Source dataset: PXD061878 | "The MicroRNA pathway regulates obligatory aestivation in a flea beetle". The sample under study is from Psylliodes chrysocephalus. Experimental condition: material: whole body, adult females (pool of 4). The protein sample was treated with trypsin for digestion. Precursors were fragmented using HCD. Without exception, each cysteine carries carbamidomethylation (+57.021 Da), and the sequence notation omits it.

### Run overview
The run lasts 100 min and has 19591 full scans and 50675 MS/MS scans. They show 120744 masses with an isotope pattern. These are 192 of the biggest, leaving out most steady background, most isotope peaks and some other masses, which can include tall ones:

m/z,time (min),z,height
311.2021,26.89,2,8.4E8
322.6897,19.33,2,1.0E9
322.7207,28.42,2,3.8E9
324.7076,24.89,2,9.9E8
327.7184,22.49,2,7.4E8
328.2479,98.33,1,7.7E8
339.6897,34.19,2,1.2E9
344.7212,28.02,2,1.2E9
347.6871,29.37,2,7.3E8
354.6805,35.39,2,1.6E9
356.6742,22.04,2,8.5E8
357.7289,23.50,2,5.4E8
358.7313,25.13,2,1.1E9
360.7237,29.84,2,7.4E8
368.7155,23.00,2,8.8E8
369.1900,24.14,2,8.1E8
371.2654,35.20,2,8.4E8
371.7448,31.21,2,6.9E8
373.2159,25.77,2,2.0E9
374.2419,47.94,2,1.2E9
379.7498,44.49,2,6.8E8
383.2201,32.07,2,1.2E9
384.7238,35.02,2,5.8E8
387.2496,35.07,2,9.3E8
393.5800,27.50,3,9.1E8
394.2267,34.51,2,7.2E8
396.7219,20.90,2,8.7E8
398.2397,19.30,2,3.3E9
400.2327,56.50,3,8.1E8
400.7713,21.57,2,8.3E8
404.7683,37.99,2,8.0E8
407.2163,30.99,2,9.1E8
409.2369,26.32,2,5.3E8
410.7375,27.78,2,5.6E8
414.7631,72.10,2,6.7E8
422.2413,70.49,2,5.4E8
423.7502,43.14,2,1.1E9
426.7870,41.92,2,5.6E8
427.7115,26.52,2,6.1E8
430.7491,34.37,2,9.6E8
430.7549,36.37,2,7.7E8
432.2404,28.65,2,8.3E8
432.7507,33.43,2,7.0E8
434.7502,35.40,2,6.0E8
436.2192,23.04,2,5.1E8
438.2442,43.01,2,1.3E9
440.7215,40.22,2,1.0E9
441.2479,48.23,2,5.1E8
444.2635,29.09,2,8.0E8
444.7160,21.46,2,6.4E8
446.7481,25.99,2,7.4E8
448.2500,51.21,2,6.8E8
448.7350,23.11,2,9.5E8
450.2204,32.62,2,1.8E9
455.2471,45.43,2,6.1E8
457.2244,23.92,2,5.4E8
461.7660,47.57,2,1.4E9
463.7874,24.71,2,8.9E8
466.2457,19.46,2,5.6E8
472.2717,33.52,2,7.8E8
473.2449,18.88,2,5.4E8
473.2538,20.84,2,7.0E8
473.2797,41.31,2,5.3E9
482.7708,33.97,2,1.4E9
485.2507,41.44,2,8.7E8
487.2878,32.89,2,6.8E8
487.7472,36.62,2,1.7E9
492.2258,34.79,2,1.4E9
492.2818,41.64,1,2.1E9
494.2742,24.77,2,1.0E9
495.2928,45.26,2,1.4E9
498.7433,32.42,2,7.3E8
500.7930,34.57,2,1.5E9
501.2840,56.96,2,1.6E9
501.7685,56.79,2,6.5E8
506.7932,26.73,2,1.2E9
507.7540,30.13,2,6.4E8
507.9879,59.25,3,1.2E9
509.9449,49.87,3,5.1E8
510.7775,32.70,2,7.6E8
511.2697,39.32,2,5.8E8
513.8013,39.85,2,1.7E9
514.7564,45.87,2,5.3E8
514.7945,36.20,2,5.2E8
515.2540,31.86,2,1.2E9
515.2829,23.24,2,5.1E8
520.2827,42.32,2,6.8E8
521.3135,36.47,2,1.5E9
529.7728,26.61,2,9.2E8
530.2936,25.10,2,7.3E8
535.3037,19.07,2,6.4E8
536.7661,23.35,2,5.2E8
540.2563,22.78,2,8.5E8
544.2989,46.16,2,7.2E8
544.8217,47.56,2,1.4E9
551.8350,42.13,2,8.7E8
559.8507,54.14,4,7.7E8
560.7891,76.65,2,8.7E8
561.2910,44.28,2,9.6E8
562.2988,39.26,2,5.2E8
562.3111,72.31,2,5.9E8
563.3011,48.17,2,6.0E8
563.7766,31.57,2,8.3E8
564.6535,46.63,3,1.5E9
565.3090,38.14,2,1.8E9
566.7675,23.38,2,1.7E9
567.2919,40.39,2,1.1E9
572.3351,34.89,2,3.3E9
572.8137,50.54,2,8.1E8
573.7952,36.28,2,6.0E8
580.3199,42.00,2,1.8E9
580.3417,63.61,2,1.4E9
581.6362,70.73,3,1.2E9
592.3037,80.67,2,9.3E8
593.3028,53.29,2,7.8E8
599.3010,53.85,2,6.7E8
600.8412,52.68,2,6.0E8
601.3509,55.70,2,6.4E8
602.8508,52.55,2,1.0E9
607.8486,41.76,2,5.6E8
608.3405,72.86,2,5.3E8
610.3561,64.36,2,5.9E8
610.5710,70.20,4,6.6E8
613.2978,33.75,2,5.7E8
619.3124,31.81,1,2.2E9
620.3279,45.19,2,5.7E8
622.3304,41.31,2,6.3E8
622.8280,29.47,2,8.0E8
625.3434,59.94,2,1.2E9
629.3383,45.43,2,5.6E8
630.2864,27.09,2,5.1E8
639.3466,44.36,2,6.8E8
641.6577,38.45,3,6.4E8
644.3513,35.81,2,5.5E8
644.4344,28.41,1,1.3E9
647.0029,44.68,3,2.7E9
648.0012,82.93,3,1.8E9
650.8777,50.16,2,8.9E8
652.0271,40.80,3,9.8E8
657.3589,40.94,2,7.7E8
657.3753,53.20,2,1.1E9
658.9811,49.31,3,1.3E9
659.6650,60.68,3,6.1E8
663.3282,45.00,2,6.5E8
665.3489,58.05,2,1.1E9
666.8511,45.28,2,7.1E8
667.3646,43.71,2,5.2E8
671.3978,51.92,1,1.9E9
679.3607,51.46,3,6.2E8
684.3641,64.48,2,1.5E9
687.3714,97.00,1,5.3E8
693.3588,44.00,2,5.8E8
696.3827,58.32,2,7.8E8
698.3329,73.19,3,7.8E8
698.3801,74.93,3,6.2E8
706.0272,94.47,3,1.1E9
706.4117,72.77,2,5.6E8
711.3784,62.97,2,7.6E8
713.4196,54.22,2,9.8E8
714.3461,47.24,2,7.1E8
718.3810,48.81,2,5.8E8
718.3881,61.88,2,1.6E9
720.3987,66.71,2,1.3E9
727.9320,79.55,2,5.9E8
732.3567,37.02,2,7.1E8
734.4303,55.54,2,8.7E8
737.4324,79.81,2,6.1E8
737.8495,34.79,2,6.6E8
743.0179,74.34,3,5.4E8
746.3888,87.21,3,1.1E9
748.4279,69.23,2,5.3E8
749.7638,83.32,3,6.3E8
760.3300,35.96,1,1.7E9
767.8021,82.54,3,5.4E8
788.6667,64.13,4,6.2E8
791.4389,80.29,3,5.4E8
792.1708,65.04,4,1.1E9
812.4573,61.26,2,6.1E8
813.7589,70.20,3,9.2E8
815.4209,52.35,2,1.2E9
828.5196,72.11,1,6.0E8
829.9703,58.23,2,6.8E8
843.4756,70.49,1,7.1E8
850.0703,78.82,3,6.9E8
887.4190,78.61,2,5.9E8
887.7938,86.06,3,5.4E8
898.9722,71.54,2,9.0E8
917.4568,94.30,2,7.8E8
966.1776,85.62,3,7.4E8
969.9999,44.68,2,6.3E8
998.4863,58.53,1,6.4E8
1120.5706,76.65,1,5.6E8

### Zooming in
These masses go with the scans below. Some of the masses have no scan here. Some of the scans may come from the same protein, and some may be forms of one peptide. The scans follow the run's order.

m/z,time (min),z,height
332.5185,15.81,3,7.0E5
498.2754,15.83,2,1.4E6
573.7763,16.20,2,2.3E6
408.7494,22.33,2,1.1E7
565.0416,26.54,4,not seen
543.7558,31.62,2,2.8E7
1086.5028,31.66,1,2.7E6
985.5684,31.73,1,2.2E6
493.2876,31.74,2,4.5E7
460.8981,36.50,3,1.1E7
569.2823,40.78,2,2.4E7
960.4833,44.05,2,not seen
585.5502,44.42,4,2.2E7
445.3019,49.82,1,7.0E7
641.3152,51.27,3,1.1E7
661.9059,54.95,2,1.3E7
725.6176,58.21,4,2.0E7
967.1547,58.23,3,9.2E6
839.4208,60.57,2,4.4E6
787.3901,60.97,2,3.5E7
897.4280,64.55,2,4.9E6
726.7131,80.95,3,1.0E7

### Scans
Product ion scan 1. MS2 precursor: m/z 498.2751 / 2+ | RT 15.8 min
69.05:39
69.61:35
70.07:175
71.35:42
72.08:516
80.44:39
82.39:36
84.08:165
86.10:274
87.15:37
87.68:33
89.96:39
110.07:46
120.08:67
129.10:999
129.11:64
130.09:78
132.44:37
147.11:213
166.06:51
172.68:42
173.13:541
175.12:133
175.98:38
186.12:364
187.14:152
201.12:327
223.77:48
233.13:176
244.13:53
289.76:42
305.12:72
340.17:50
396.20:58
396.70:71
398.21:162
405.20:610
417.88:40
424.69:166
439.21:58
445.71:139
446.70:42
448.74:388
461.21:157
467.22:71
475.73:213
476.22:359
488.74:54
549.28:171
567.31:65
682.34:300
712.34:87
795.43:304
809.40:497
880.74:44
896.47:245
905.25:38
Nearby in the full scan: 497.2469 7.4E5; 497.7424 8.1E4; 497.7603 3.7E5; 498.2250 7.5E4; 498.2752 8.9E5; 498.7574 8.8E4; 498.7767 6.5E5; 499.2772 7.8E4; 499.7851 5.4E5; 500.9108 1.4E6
Candidates:
* VTIDKYEK (firm)
Ions assigned: 72.08: V immonium, 84.08: K-NH3 immonium, 86.10: L/I immonium, 129.10: y1-H2O, 130.09: y1-NH3, 147.11: y1, 173.13: a2, 201.12: b2, 398.21: y6(2+), 439.21: y3, 448.74: y7(2+), 567.31: y4, 682.34: y5, 795.43: y6, 896.47: y7

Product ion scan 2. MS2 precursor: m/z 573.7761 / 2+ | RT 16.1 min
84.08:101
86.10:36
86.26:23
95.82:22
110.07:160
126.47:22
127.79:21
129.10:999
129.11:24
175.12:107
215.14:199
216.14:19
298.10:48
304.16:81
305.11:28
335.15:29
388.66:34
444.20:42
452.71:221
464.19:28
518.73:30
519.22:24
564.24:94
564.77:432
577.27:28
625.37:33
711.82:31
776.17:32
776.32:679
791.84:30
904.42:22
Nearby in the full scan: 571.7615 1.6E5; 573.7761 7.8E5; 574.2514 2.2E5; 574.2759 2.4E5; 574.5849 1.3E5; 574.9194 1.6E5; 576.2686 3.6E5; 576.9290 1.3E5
Candidates:
* EIKPDMEER (fair)
Ions assigned: 84.08: K-NH3 immonium, 86.10: L/I immonium, 175.12: y1, 215.14: a2, 304.16: y2, 388.66: y6(2+), 444.20: y7-NH3(2+), 452.71: y7(2+), 564.24: y4, 564.77: precursor-H2O(2+), 776.32: y6, 904.42: y7

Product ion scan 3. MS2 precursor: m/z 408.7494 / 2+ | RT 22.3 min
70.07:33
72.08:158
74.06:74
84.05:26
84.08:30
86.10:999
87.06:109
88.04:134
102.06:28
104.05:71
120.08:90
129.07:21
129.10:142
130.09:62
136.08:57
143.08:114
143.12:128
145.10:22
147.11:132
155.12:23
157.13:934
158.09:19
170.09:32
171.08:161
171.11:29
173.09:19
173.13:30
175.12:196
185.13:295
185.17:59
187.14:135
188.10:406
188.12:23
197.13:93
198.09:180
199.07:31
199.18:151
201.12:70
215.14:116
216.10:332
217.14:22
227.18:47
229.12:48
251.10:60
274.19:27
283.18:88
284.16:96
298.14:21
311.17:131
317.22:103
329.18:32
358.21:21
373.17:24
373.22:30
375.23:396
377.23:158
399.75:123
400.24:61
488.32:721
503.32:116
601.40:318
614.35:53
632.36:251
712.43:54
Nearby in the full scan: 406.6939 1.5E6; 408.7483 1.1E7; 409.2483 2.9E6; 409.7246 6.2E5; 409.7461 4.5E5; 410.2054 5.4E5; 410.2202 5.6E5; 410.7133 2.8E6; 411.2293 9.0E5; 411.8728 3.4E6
Candidates:
* NTIITVR (good)
Ions assigned: 72.08: V immonium, 74.06: T immonium, 86.10: L/I immonium, 87.06: a1, 158.09: y1-NH3, 173.13: int. TV-CO, 175.12: y1, 187.14: int. TI-CO, 188.10: a2, 197.13: int. TI-H2O, 198.09: b2-H2O, 199.07: b2-NH3, 199.18: int. II-CO, 201.12: int. TV, 215.14: int. TI, 216.10: b2, 227.18: int. II, 274.19: y2, 311.17: b3-H2O, 329.18: b3, 358.21: y3-NH3, 375.23: y3, 399.75: precursor-H2O(2+), 488.32: y4, 601.40: y5

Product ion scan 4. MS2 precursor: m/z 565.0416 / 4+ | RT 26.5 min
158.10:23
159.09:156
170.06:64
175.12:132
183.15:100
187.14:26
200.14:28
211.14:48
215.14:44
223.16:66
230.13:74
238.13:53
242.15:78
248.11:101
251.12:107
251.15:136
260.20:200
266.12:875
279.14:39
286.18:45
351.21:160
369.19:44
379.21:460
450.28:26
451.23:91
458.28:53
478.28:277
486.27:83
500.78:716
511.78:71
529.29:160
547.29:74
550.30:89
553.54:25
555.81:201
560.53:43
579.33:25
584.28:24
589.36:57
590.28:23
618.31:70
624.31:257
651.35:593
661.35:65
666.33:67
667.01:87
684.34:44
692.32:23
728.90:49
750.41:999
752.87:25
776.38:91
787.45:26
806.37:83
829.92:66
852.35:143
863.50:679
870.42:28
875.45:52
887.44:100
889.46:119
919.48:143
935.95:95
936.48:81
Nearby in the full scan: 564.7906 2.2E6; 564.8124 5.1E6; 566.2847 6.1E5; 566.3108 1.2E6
Candidates:
* WAKPDSDGGRPISHYTVEIK via the M+1 peak (firm)
Ions assigned: 159.09: W immonium, 230.13: a2, 260.20: y2, 286.18: y5-H2O(2+), 369.19: b3-NH3, 486.27: y13(3+), 560.53: precursor-NH3(4+), 584.28: b11(2+), 589.36: y5, 590.28: b16(3+), 624.31: y17(3+), 666.33: b18(3+), 667.01: y18(3+), 684.34: b13(2+), 728.90: y13(2+), 752.87: b14(2+), 829.92: y15(2+), 887.44: y16(2+), 889.46: y7, 935.95: y17(2+)

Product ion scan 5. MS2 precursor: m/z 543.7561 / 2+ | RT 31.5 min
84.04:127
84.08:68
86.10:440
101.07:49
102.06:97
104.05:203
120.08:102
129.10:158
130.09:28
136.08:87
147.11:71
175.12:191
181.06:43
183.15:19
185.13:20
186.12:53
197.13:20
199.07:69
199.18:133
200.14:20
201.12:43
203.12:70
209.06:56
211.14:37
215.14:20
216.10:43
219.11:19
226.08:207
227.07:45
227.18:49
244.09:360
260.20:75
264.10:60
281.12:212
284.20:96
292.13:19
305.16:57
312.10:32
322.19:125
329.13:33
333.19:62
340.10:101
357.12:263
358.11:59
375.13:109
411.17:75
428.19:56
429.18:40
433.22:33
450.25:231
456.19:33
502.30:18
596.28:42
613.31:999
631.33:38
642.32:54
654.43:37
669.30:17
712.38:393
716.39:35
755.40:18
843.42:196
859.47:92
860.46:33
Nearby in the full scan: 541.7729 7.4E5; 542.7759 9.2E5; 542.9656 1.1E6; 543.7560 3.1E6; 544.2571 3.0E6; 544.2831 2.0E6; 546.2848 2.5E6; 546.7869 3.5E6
Candidates:
* ENMVYQFR (firm)
Ions assigned: 84.04: E-H2O immonium, 101.07: Q immonium, 102.06: a1, 104.05: M immonium, 120.08: F immonium, 136.08: Y immonium, 175.12: y1, 216.10: a2, 226.08: b2-H2O, 227.07: b2-NH3, 244.09: b2, 292.13: int. YQ, 305.16: y2-NH3, 322.19: y2, 357.12: b3-H2O, 358.11: b3-NH3, 375.13: b3, 433.22: y3-NH3, 450.25: y3, 456.19: b4-H2O, 596.28: y4-NH3, 613.31: y4, 712.38: y5, 843.42: y6

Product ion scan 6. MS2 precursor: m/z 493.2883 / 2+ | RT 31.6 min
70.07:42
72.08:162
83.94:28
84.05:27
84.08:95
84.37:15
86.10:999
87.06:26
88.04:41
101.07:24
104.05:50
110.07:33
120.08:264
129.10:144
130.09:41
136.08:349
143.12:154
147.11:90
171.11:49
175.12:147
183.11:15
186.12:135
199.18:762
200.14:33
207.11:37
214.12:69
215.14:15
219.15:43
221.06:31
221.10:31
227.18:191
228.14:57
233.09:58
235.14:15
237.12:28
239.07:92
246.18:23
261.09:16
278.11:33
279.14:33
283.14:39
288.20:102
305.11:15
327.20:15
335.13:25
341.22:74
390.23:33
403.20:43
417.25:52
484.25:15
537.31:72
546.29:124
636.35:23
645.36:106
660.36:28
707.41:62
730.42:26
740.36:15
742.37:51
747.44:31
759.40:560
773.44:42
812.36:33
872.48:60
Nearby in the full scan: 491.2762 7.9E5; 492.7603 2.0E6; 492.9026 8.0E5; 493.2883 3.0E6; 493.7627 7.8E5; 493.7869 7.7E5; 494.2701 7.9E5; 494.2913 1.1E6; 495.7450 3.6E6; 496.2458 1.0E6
Candidates:
* IINVEEIR (firm)
Ions assigned: 72.08: V immonium, 84.05: E-H2O immonium, 86.10: L/I immonium, 87.06: N immonium, 175.12: y1, 186.12: int. NV-CO, 199.18: a2, 200.14: int. IN-CO, 214.12: int. NV, 227.18: b2, 228.14: int. IN, 288.20: y2, 327.20: int. INV, 341.22: b3, 417.25: y3, 546.29: y4, 645.36: y5, 742.37: y6-NH3, 759.40: y6, 872.48: y7

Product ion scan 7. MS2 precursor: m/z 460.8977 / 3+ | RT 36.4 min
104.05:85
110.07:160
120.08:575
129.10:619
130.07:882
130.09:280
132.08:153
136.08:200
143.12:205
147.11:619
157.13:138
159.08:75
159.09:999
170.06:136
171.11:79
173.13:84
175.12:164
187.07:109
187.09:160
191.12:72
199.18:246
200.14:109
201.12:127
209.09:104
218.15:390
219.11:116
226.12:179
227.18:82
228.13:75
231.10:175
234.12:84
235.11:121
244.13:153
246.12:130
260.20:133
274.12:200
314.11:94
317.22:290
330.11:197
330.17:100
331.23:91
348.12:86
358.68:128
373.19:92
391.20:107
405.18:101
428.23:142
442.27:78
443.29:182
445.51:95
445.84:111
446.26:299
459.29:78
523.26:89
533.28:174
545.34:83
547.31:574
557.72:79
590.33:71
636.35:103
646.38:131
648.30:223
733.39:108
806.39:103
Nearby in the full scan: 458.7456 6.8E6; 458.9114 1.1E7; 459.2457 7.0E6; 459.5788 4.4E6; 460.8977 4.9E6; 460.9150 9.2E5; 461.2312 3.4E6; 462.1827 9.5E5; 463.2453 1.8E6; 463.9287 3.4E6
Candidates:
* DKFAADWTEVAK (firm)
Ions assigned: 120.08: F immonium, 129.10: y1-H2O, 130.09: y1-NH3, 143.12: int. VA-CO, 147.11: y1, 159.08: int. AD-CO, 159.09: W immonium, 171.11: int. VA, 187.07: int. AD, 191.12: int. FA-CO, 200.14: y2-H2O, 201.12: y2-NH3, 218.15: y2, 219.11: int. FA, 226.12: b2-H2O, 231.10: int. TE, 244.13: b2, 317.22: y3, 330.17: int. TEV, 358.68: y6-NH3(2+), 373.19: b3-H2O, 391.20: b3, 405.18: int. FAAD, 446.26: y4, 533.28: b5, 547.31: y5, 648.30: b6, 733.39: y6

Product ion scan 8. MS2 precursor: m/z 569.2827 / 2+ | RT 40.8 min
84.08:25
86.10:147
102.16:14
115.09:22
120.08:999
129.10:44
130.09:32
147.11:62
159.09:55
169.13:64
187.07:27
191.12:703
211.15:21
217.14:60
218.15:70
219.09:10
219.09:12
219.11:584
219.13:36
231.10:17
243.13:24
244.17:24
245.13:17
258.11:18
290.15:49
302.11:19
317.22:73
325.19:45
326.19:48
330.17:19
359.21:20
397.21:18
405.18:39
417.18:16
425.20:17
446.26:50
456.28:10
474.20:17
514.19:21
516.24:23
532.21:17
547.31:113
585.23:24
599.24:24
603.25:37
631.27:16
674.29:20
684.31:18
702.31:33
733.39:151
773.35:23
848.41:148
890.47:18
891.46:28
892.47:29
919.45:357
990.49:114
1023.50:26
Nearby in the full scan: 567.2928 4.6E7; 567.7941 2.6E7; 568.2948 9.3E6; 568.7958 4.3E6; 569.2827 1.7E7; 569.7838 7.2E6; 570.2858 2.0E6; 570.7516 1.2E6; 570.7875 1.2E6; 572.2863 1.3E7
Compared with scan 7, this peptide measures about 243.12 Da lighter. Shared peaks include that scan's y1, y2, y3, y4, y5 and y6. Moved by the same mass: scan 7's b5 to 290.15 (b3 here), b6 to 405.18 (b4 here).
Candidates:
* FAADWTEVAK (firm)
Ions assigned: 84.08: K-NH3 immonium, 120.08: F immonium, 129.10: y1-H2O, 130.09: y1-NH3, 147.11: y1, 159.09: W immonium, 187.07: int. AD, 191.12: a2, 218.15: y2, 219.11: b2, 231.10: int. TE, 258.11: int. AAD, 290.15: b3, 302.11: int. DW, 317.22: y3, 330.17: int. TEV, 405.18: b4, 417.18: int. WTE, 446.26: y4, 474.20: int. ADWT, 516.24: int. WTEV, 532.21: int. DWTE, 547.31: y5, 674.29: b6-H2O, 733.39: y6, 848.41: y7, 919.45: y8, 990.49: y9

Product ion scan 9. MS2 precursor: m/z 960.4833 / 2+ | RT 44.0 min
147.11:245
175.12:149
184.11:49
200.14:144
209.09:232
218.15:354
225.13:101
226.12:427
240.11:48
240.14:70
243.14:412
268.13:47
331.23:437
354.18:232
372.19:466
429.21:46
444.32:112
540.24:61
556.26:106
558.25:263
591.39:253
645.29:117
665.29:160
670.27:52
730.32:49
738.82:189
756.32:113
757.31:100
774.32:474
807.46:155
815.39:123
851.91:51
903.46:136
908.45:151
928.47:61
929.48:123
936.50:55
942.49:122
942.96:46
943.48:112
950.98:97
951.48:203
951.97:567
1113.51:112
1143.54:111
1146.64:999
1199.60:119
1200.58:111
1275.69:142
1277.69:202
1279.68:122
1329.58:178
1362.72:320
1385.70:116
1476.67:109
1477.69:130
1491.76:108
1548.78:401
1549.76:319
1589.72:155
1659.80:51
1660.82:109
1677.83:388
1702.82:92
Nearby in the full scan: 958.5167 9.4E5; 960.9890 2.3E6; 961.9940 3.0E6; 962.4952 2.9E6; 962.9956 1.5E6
Candidates:
* NKEGESEPLETDFILAK (firm)
Ions assigned: 147.11: y1, 200.14: y2-H2O, 218.15: y2, 225.13: b2-H2O, 226.12: b2-NH3, 243.14: b2, 331.23: y3, 354.18: b3-H2O, 372.19: b3, 429.21: b4, 444.32: y4, 540.24: b5-H2O, 556.26: int. PLETD, 558.25: b5, 591.39: y5, 645.29: b6, 665.29: b12(2+), 730.32: b13-NH3(2+), 738.82: b13(2+), 756.32: b7-H2O, 757.31: b7-NH3, 774.32: b7, 807.46: y7, 851.91: b15(2+), 903.46: y16(2+), 936.50: y8, 951.48: precursor-H2O(2+), 951.97: precursor-NH3(2+), 1113.51: b10, 1146.64: y10, 1275.69: y11, 1329.58: b12, 1362.72: y12, 1476.67: b13, 1491.76: y13, 1548.78: y14, 1589.72: b14, 1659.80: y15-H2O, 1660.82: y15-NH3, 1677.83: y15, 1702.82: b15

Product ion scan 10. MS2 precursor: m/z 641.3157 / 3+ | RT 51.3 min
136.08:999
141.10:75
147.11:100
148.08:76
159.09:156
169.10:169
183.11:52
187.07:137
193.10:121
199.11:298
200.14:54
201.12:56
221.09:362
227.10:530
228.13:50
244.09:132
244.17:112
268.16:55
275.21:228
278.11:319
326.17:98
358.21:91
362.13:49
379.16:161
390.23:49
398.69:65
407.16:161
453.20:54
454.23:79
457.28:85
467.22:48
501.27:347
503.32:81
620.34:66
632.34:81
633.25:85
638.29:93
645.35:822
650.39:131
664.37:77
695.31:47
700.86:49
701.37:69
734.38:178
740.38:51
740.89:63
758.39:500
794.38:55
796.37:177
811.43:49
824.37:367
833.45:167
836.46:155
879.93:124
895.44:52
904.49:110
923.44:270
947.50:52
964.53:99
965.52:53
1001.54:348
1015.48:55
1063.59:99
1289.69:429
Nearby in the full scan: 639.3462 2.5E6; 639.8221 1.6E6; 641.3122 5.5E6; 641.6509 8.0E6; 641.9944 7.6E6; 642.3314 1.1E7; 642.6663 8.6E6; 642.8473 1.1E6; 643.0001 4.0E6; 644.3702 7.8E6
Candidates:
* YGGEPEPEVQWFLDKK (firm)
Ions assigned: 136.08: Y immonium, 147.11: y1, 159.09: W immonium, 187.07: int. GE, 193.10: a2, 199.11: int. EP-CO, 200.14: int. VQ-CO, 221.09: b2, 227.10: int. EP, 228.13: int. VQ, 244.09: int. GGE, 275.21: y2, 278.11: b3, 326.17: int. PEV, 379.16: a4, 390.23: y3, 407.16: b4, 453.20: int. EPEP, 454.23: int. PEVQ, 503.32: y4, 633.25: b6, 645.35: y10(2+), 650.39: y5, 700.86: y11-H2O(2+), 758.39: y12(2+), 836.46: y6, 879.93: y15(2+), 947.50: y7-NH3, 964.53: y7, 1063.59: y8, 1289.69: y10
Likely interfering peptide: DLTHGGGWVPAVNYVNPK/3 at m/z 641.99, with 244.17: y2, 358.21: y3, 457.28: y4, 620.34: y5, 638.29: b7, 734.38: y6, 824.37: b8, 833.45: y7, 904.49: y8, 923.44: b9, 1001.54: y9

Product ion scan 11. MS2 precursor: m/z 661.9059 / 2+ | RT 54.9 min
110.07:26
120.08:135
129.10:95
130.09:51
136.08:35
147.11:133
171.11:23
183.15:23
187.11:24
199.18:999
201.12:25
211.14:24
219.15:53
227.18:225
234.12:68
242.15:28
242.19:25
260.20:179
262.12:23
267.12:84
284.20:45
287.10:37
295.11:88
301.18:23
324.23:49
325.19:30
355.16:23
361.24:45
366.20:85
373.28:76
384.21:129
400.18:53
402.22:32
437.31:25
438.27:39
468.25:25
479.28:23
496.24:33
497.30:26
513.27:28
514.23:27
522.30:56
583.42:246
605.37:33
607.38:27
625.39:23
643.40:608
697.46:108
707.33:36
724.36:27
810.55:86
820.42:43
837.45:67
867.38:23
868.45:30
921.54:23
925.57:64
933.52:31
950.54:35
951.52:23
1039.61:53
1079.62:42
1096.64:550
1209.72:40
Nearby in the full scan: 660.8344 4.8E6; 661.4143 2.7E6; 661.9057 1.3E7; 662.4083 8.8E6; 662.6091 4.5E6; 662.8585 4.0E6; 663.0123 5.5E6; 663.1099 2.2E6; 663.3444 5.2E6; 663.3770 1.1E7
Candidates:
* IIGNDLNPIIIK (firm)
Ions assigned: 129.10: y1-H2O, 130.09: y1-NH3, 147.11: y1, 171.11: int. IG, 183.15: int. PI-CO, 199.18: a2, 211.14: int. PI, 227.18: b2, 242.19: y2-H2O, 260.20: y2, 284.20: b3, 287.10: int. GND, 324.23: int. PII, 325.19: int. LNP, 373.28: y3, 400.18: int. IGND, 437.31: int. PIII, 438.27: int. LNPI, 496.24: b5-NH3, 513.27: b5, 583.42: y5, 605.37: y11(2+), 697.46: y6, 810.55: y7, 820.42: b8-NH3, 837.45: b8, 925.57: y8, 950.54: b9, 1039.61: y9, 1079.62: y10-NH3, 1096.64: y10, 1209.72: y11

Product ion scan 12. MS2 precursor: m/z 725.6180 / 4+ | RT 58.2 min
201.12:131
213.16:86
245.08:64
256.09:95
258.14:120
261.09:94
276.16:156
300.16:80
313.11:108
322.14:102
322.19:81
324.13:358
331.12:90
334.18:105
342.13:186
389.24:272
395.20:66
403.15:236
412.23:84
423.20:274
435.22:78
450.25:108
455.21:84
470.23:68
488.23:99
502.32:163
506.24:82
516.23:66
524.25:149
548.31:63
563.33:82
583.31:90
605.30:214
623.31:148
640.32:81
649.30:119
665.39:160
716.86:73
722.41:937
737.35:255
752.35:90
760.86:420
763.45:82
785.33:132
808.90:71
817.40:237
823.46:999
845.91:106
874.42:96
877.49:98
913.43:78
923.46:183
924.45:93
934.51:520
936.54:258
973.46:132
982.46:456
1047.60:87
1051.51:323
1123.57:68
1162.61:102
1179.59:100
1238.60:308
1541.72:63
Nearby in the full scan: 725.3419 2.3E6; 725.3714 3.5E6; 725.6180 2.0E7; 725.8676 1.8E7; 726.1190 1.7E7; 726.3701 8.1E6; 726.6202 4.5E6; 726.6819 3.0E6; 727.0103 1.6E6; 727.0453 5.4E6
Candidates:
* ADHVTVNWQKPEDIGGTDLTGYILEK (firm)
Ions assigned: 201.12: int. VT, 245.08: int. ED, 258.14: y2-H2O, 276.16: y2, 322.14: int. TGY, 324.13: b3, 331.12: int. GGTD, 334.18: int. GYI, 342.13: int. PED, 389.24: y3, 395.20: a4, 412.23: y7(2+), 423.20: b4, 435.22: int. LTGY, 455.21: int. PEDI, 470.23: int. KPED, 502.32: y4, 506.24: b5-H2O, 524.25: b5, 605.30: b6-H2O, 623.31: b6, 665.39: y5, 722.41: y6, 737.35: b7, 752.35: b13-NH3(2+), 760.86: b13(2+), 817.40: b14(2+), 823.46: y7, 845.91: b15(2+), 874.42: b16(2+), 936.54: y8, 973.46: b18-H2O(2+), 982.46: b18(2+), 1179.59: b10

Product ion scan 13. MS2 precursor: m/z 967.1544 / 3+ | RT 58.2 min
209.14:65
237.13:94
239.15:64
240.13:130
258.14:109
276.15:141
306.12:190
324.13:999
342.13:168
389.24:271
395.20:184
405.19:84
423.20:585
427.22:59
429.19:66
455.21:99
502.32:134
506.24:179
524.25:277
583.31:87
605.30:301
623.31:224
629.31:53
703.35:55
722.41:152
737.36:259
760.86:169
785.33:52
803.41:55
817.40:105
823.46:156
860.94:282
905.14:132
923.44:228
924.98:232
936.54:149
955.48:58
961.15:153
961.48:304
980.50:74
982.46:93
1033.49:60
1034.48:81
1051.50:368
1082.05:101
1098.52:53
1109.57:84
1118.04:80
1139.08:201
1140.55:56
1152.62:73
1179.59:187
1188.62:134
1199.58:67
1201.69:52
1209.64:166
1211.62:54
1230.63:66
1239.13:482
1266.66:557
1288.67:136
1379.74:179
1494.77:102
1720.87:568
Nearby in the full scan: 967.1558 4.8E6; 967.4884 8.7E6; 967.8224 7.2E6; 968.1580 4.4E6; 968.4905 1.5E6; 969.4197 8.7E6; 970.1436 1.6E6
Same neutral mass as scan 12, in a different charge state and at about the same time. The peaks in common include that scan's b14(2+), b18(2+), y2, y3, y4, y6, y7 and y8.
Candidates:
* ADHVTVNWQKPEDIGGTDLTGYILEK (firm)
Ions assigned: 209.14: int. HV-CO, 237.13: int. HV, 258.14: y2-H2O, 276.15: y2, 306.12: b3-H2O, 324.13: b3, 342.13: int. PED, 389.24: y3, 395.20: a4, 405.19: b4-H2O, 423.20: b4, 429.19: int. NWQ, 455.21: int. PEDI, 502.32: y4, 506.24: b5-H2O, 524.25: b5, 605.30: b6-H2O, 623.31: b6, 703.35: b12(2+), 722.41: y6, 737.36: b7, 760.86: b13(2+), 803.41: y15-H2O(2+), 817.40: b14(2+), 823.46: y7, 860.94: y16(2+), 923.44: b8, 924.98: y17(2+), 936.54: y8, 961.15: precursor-H2O(3+), 961.48: precursor-NH3(3+), 980.50: y18-NH3(2+), 982.46: b18(2+), 1033.49: b9-H2O, 1034.48: b9-NH3, 1051.50: b9, 1082.05: y19(2+), 1118.04: b21(2+), 1139.08: y20(2+), 1152.62: y10, 1179.59: b10, 1188.62: y21(2+), 1209.64: y11, 1230.63: y22-NH3(2+), 1239.13: y22(2+), 1266.66: y12, 1288.67: y23(2+), 1379.74: y13, 1494.77: y14, 1720.87: y16

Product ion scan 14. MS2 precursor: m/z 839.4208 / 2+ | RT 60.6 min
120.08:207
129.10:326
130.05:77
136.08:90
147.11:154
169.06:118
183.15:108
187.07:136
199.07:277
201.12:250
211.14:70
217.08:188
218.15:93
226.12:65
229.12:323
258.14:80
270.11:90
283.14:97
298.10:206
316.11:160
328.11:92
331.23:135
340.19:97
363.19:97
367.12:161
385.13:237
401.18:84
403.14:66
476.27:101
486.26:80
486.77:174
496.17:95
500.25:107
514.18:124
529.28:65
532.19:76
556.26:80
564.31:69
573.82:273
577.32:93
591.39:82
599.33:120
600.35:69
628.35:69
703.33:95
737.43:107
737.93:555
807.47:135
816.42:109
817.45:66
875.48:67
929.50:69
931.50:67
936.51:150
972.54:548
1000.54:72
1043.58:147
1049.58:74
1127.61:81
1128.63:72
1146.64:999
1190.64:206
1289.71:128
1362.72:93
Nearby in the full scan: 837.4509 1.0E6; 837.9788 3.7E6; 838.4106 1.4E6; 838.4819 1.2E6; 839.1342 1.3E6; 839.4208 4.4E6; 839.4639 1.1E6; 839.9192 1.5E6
Compared with scan 9, this peptide measures about 242.12 Da lighter. Shared peaks include scan 9's y1, y2, y3, y5, y7, y8, y10 and y12. Shifted by that mass: scan 9's b7 to 532.19 (b5 here).
Candidates:
* EGESEPLETDFILAK (good)
Ions assigned: 120.08: F immonium, 129.10: y1-H2O, 147.11: y1, 169.06: b2-H2O, 187.07: b2, 201.12: y2-NH3, 218.15: y2, 298.10: b3-H2O, 316.11: b3, 331.23: y3, 340.19: int. EPL, 385.13: b4-H2O, 403.14: b4, 514.18: b5-H2O, 532.19: b5, 573.82: y10(2+), 591.39: y5, 703.33: int. PLETDF, 807.47: y7, 936.51: y8, 1049.58: y9, 1128.63: y10-H2O, 1146.64: y10, 1362.72: y12

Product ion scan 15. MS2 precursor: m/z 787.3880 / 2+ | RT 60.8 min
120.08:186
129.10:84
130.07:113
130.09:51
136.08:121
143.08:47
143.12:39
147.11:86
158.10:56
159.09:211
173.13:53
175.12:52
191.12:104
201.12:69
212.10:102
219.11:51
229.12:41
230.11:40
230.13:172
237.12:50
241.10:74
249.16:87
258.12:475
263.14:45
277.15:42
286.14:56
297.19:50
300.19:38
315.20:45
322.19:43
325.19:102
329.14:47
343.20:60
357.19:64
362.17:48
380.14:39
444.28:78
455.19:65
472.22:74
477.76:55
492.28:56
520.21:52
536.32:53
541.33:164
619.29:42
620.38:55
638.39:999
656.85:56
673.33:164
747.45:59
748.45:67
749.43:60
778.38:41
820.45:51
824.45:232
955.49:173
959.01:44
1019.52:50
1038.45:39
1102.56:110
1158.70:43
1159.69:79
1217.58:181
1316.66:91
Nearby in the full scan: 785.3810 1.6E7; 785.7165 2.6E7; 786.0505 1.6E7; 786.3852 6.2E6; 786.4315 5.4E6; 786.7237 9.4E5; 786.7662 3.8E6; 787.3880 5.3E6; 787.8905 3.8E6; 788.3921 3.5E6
Candidates:
* WAVDFMGEPPPTVK (firm)
Ions assigned: 120.08: F immonium, 129.10: y1-H2O, 130.09: y1-NH3, 147.11: y1, 159.09: W immonium, 173.13: int. TV-CO, 201.12: int. TV, 230.13: a2, 258.12: b2, 286.14: int. AVD, 357.19: b3, 362.17: int. VDF, 444.28: y4, 472.22: b4, 492.28: int. PPPTV, 541.33: y5, 619.29: b5, 620.38: y6-H2O, 638.39: y6, 778.38: precursor-H2O(2+), 824.45: y8, 955.49: y9, 1102.56: y10, 1217.58: y11, 1316.66: y12

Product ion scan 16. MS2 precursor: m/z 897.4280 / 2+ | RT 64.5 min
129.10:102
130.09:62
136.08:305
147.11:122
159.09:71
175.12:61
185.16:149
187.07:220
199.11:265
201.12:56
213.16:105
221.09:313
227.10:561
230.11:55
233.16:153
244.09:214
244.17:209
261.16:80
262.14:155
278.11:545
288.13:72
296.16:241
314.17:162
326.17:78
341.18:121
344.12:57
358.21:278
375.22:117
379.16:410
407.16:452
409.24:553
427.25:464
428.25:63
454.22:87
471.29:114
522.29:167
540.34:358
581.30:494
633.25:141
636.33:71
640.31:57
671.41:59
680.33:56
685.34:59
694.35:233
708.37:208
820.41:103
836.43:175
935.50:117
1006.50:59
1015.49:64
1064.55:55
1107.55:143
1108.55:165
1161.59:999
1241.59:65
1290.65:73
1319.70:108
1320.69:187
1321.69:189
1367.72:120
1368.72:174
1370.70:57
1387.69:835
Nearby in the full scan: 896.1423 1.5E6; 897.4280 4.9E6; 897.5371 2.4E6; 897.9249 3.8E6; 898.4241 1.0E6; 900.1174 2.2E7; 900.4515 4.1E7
Relative to scan 10, the neutral mass is about 128.08 Da lighter. The peaks in common include scan 10's b2, b3, b4, b6 and y1. Shifted by that mass: scan 10's y5 to 522.29 (y4 here), y6 to 708.37 (y5 here), y7 to 836.43 (y6 here), y8 to 935.50 (y7 here), y10 to 1161.59 (y9 here).
Candidates:
* YGGEPEPEVQWFLDK (good)
Ions assigned: 129.10: y1-H2O, 130.09: y1-NH3, 136.08: Y immonium, 147.11: y1, 159.09: W immonium, 187.07: int. GE, 199.11: int. EP-CO, 221.09: b2, 227.10: int. EP, 233.16: int. FL-CO, 244.09: int. GGE, 261.16: int. FL, 262.14: y2, 278.11: b3, 326.17: int. PEV, 375.22: y3, 379.16: a4, 407.16: b4, 522.29: y4, 581.30: y9(2+), 633.25: b6, 640.31: int. PEVQW, 680.33: int. PEPEVQ, 685.34: y11-H2O(2+), 694.35: y11(2+), 708.37: y5, 836.43: y6, 935.50: y7, 1064.55: y8, 1161.59: y9, 1387.69: y11

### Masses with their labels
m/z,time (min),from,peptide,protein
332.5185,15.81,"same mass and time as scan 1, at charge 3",VTIDKYEK,non-specific serine/threonine protein kinase (A0A9P0CR31)
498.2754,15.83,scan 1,VTIDKYEK,non-specific serine/threonine protein kinase (A0A9P0CR31)
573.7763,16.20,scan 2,EIKPDMEER (uncertain),"non-specific serine/threonine protein kinase (A0A9P0CR31), if the peptide is right"
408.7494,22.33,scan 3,NTIITVR,non-specific serine/threonine protein kinase (A0A9P0CR31)
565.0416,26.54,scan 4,WAKPDSDGGRPISHYTVEIK via the M+1 peak,non-specific serine/threonine protein kinase (A0A9P0CR31)
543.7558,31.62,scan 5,ENMVYQFR,non-specific serine/threonine protein kinase (A0A9P0CR31)
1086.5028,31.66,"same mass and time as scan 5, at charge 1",ENMVYQFR,non-specific serine/threonine protein kinase (A0A9P0CR31)
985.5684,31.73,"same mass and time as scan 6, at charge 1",IINVEEIR,non-specific serine/threonine protein kinase (A0A9P0CR31)
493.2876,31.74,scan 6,IINVEEIR,non-specific serine/threonine protein kinase (A0A9P0CR31)
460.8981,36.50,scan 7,DKFAADWTEVAK,non-specific serine/threonine protein kinase (A0A9P0CR31)
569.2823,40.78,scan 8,FAADWTEVAK,non-specific serine/threonine protein kinase (A0A9P0CR31)
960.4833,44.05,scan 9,NKEGESEPLETDFILAK,non-specific serine/threonine protein kinase (A0A9P0CR31)
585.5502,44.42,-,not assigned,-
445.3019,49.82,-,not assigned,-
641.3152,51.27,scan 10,YGGEPEPEVQWFLDKK,non-specific serine/threonine protein kinase (A0A9P0CR31)
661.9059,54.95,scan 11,IIGNDLNPIIIK,non-specific serine/threonine protein kinase (A0A9P0CR31)
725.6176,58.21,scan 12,ADHVTVNWQKPEDIGGTDLTGYILEK,non-specific serine/threonine protein kinase (A0A9P0CR31)
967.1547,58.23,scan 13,ADHVTVNWQKPEDIGGTDLTGYILEK,non-specific serine/threonine protein kinase (A0A9P0CR31)
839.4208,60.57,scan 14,EGESEPLETDFILAK,non-specific serine/threonine protein kinase (A0A9P0CR31)
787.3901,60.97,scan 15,WAVDFMGEPPPTVK,non-specific serine/threonine protein kinase (A0A9P0CR31)
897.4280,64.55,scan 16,YGGEPEPEVQWFLDK,non-specific serine/threonine protein kinase (A0A9P0CR31)
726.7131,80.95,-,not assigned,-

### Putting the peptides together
- Scans 1, 3, 4, 5, 6, 7, 8, 9, 10, 11, 12, 13, 14, 15 and 16: 14 peptides of non-specific serine/threonine protein kinase (PSYICH_LOCUS4557, A0A9P0CR31). These scans cover residues 2270-2281, 2292-2307, 2317-2331, 2369-2402, 2442-2458, 2484-2515, 2530-2537 and 2585-2598 of its 8904 residues. Scan 2 may belong here too.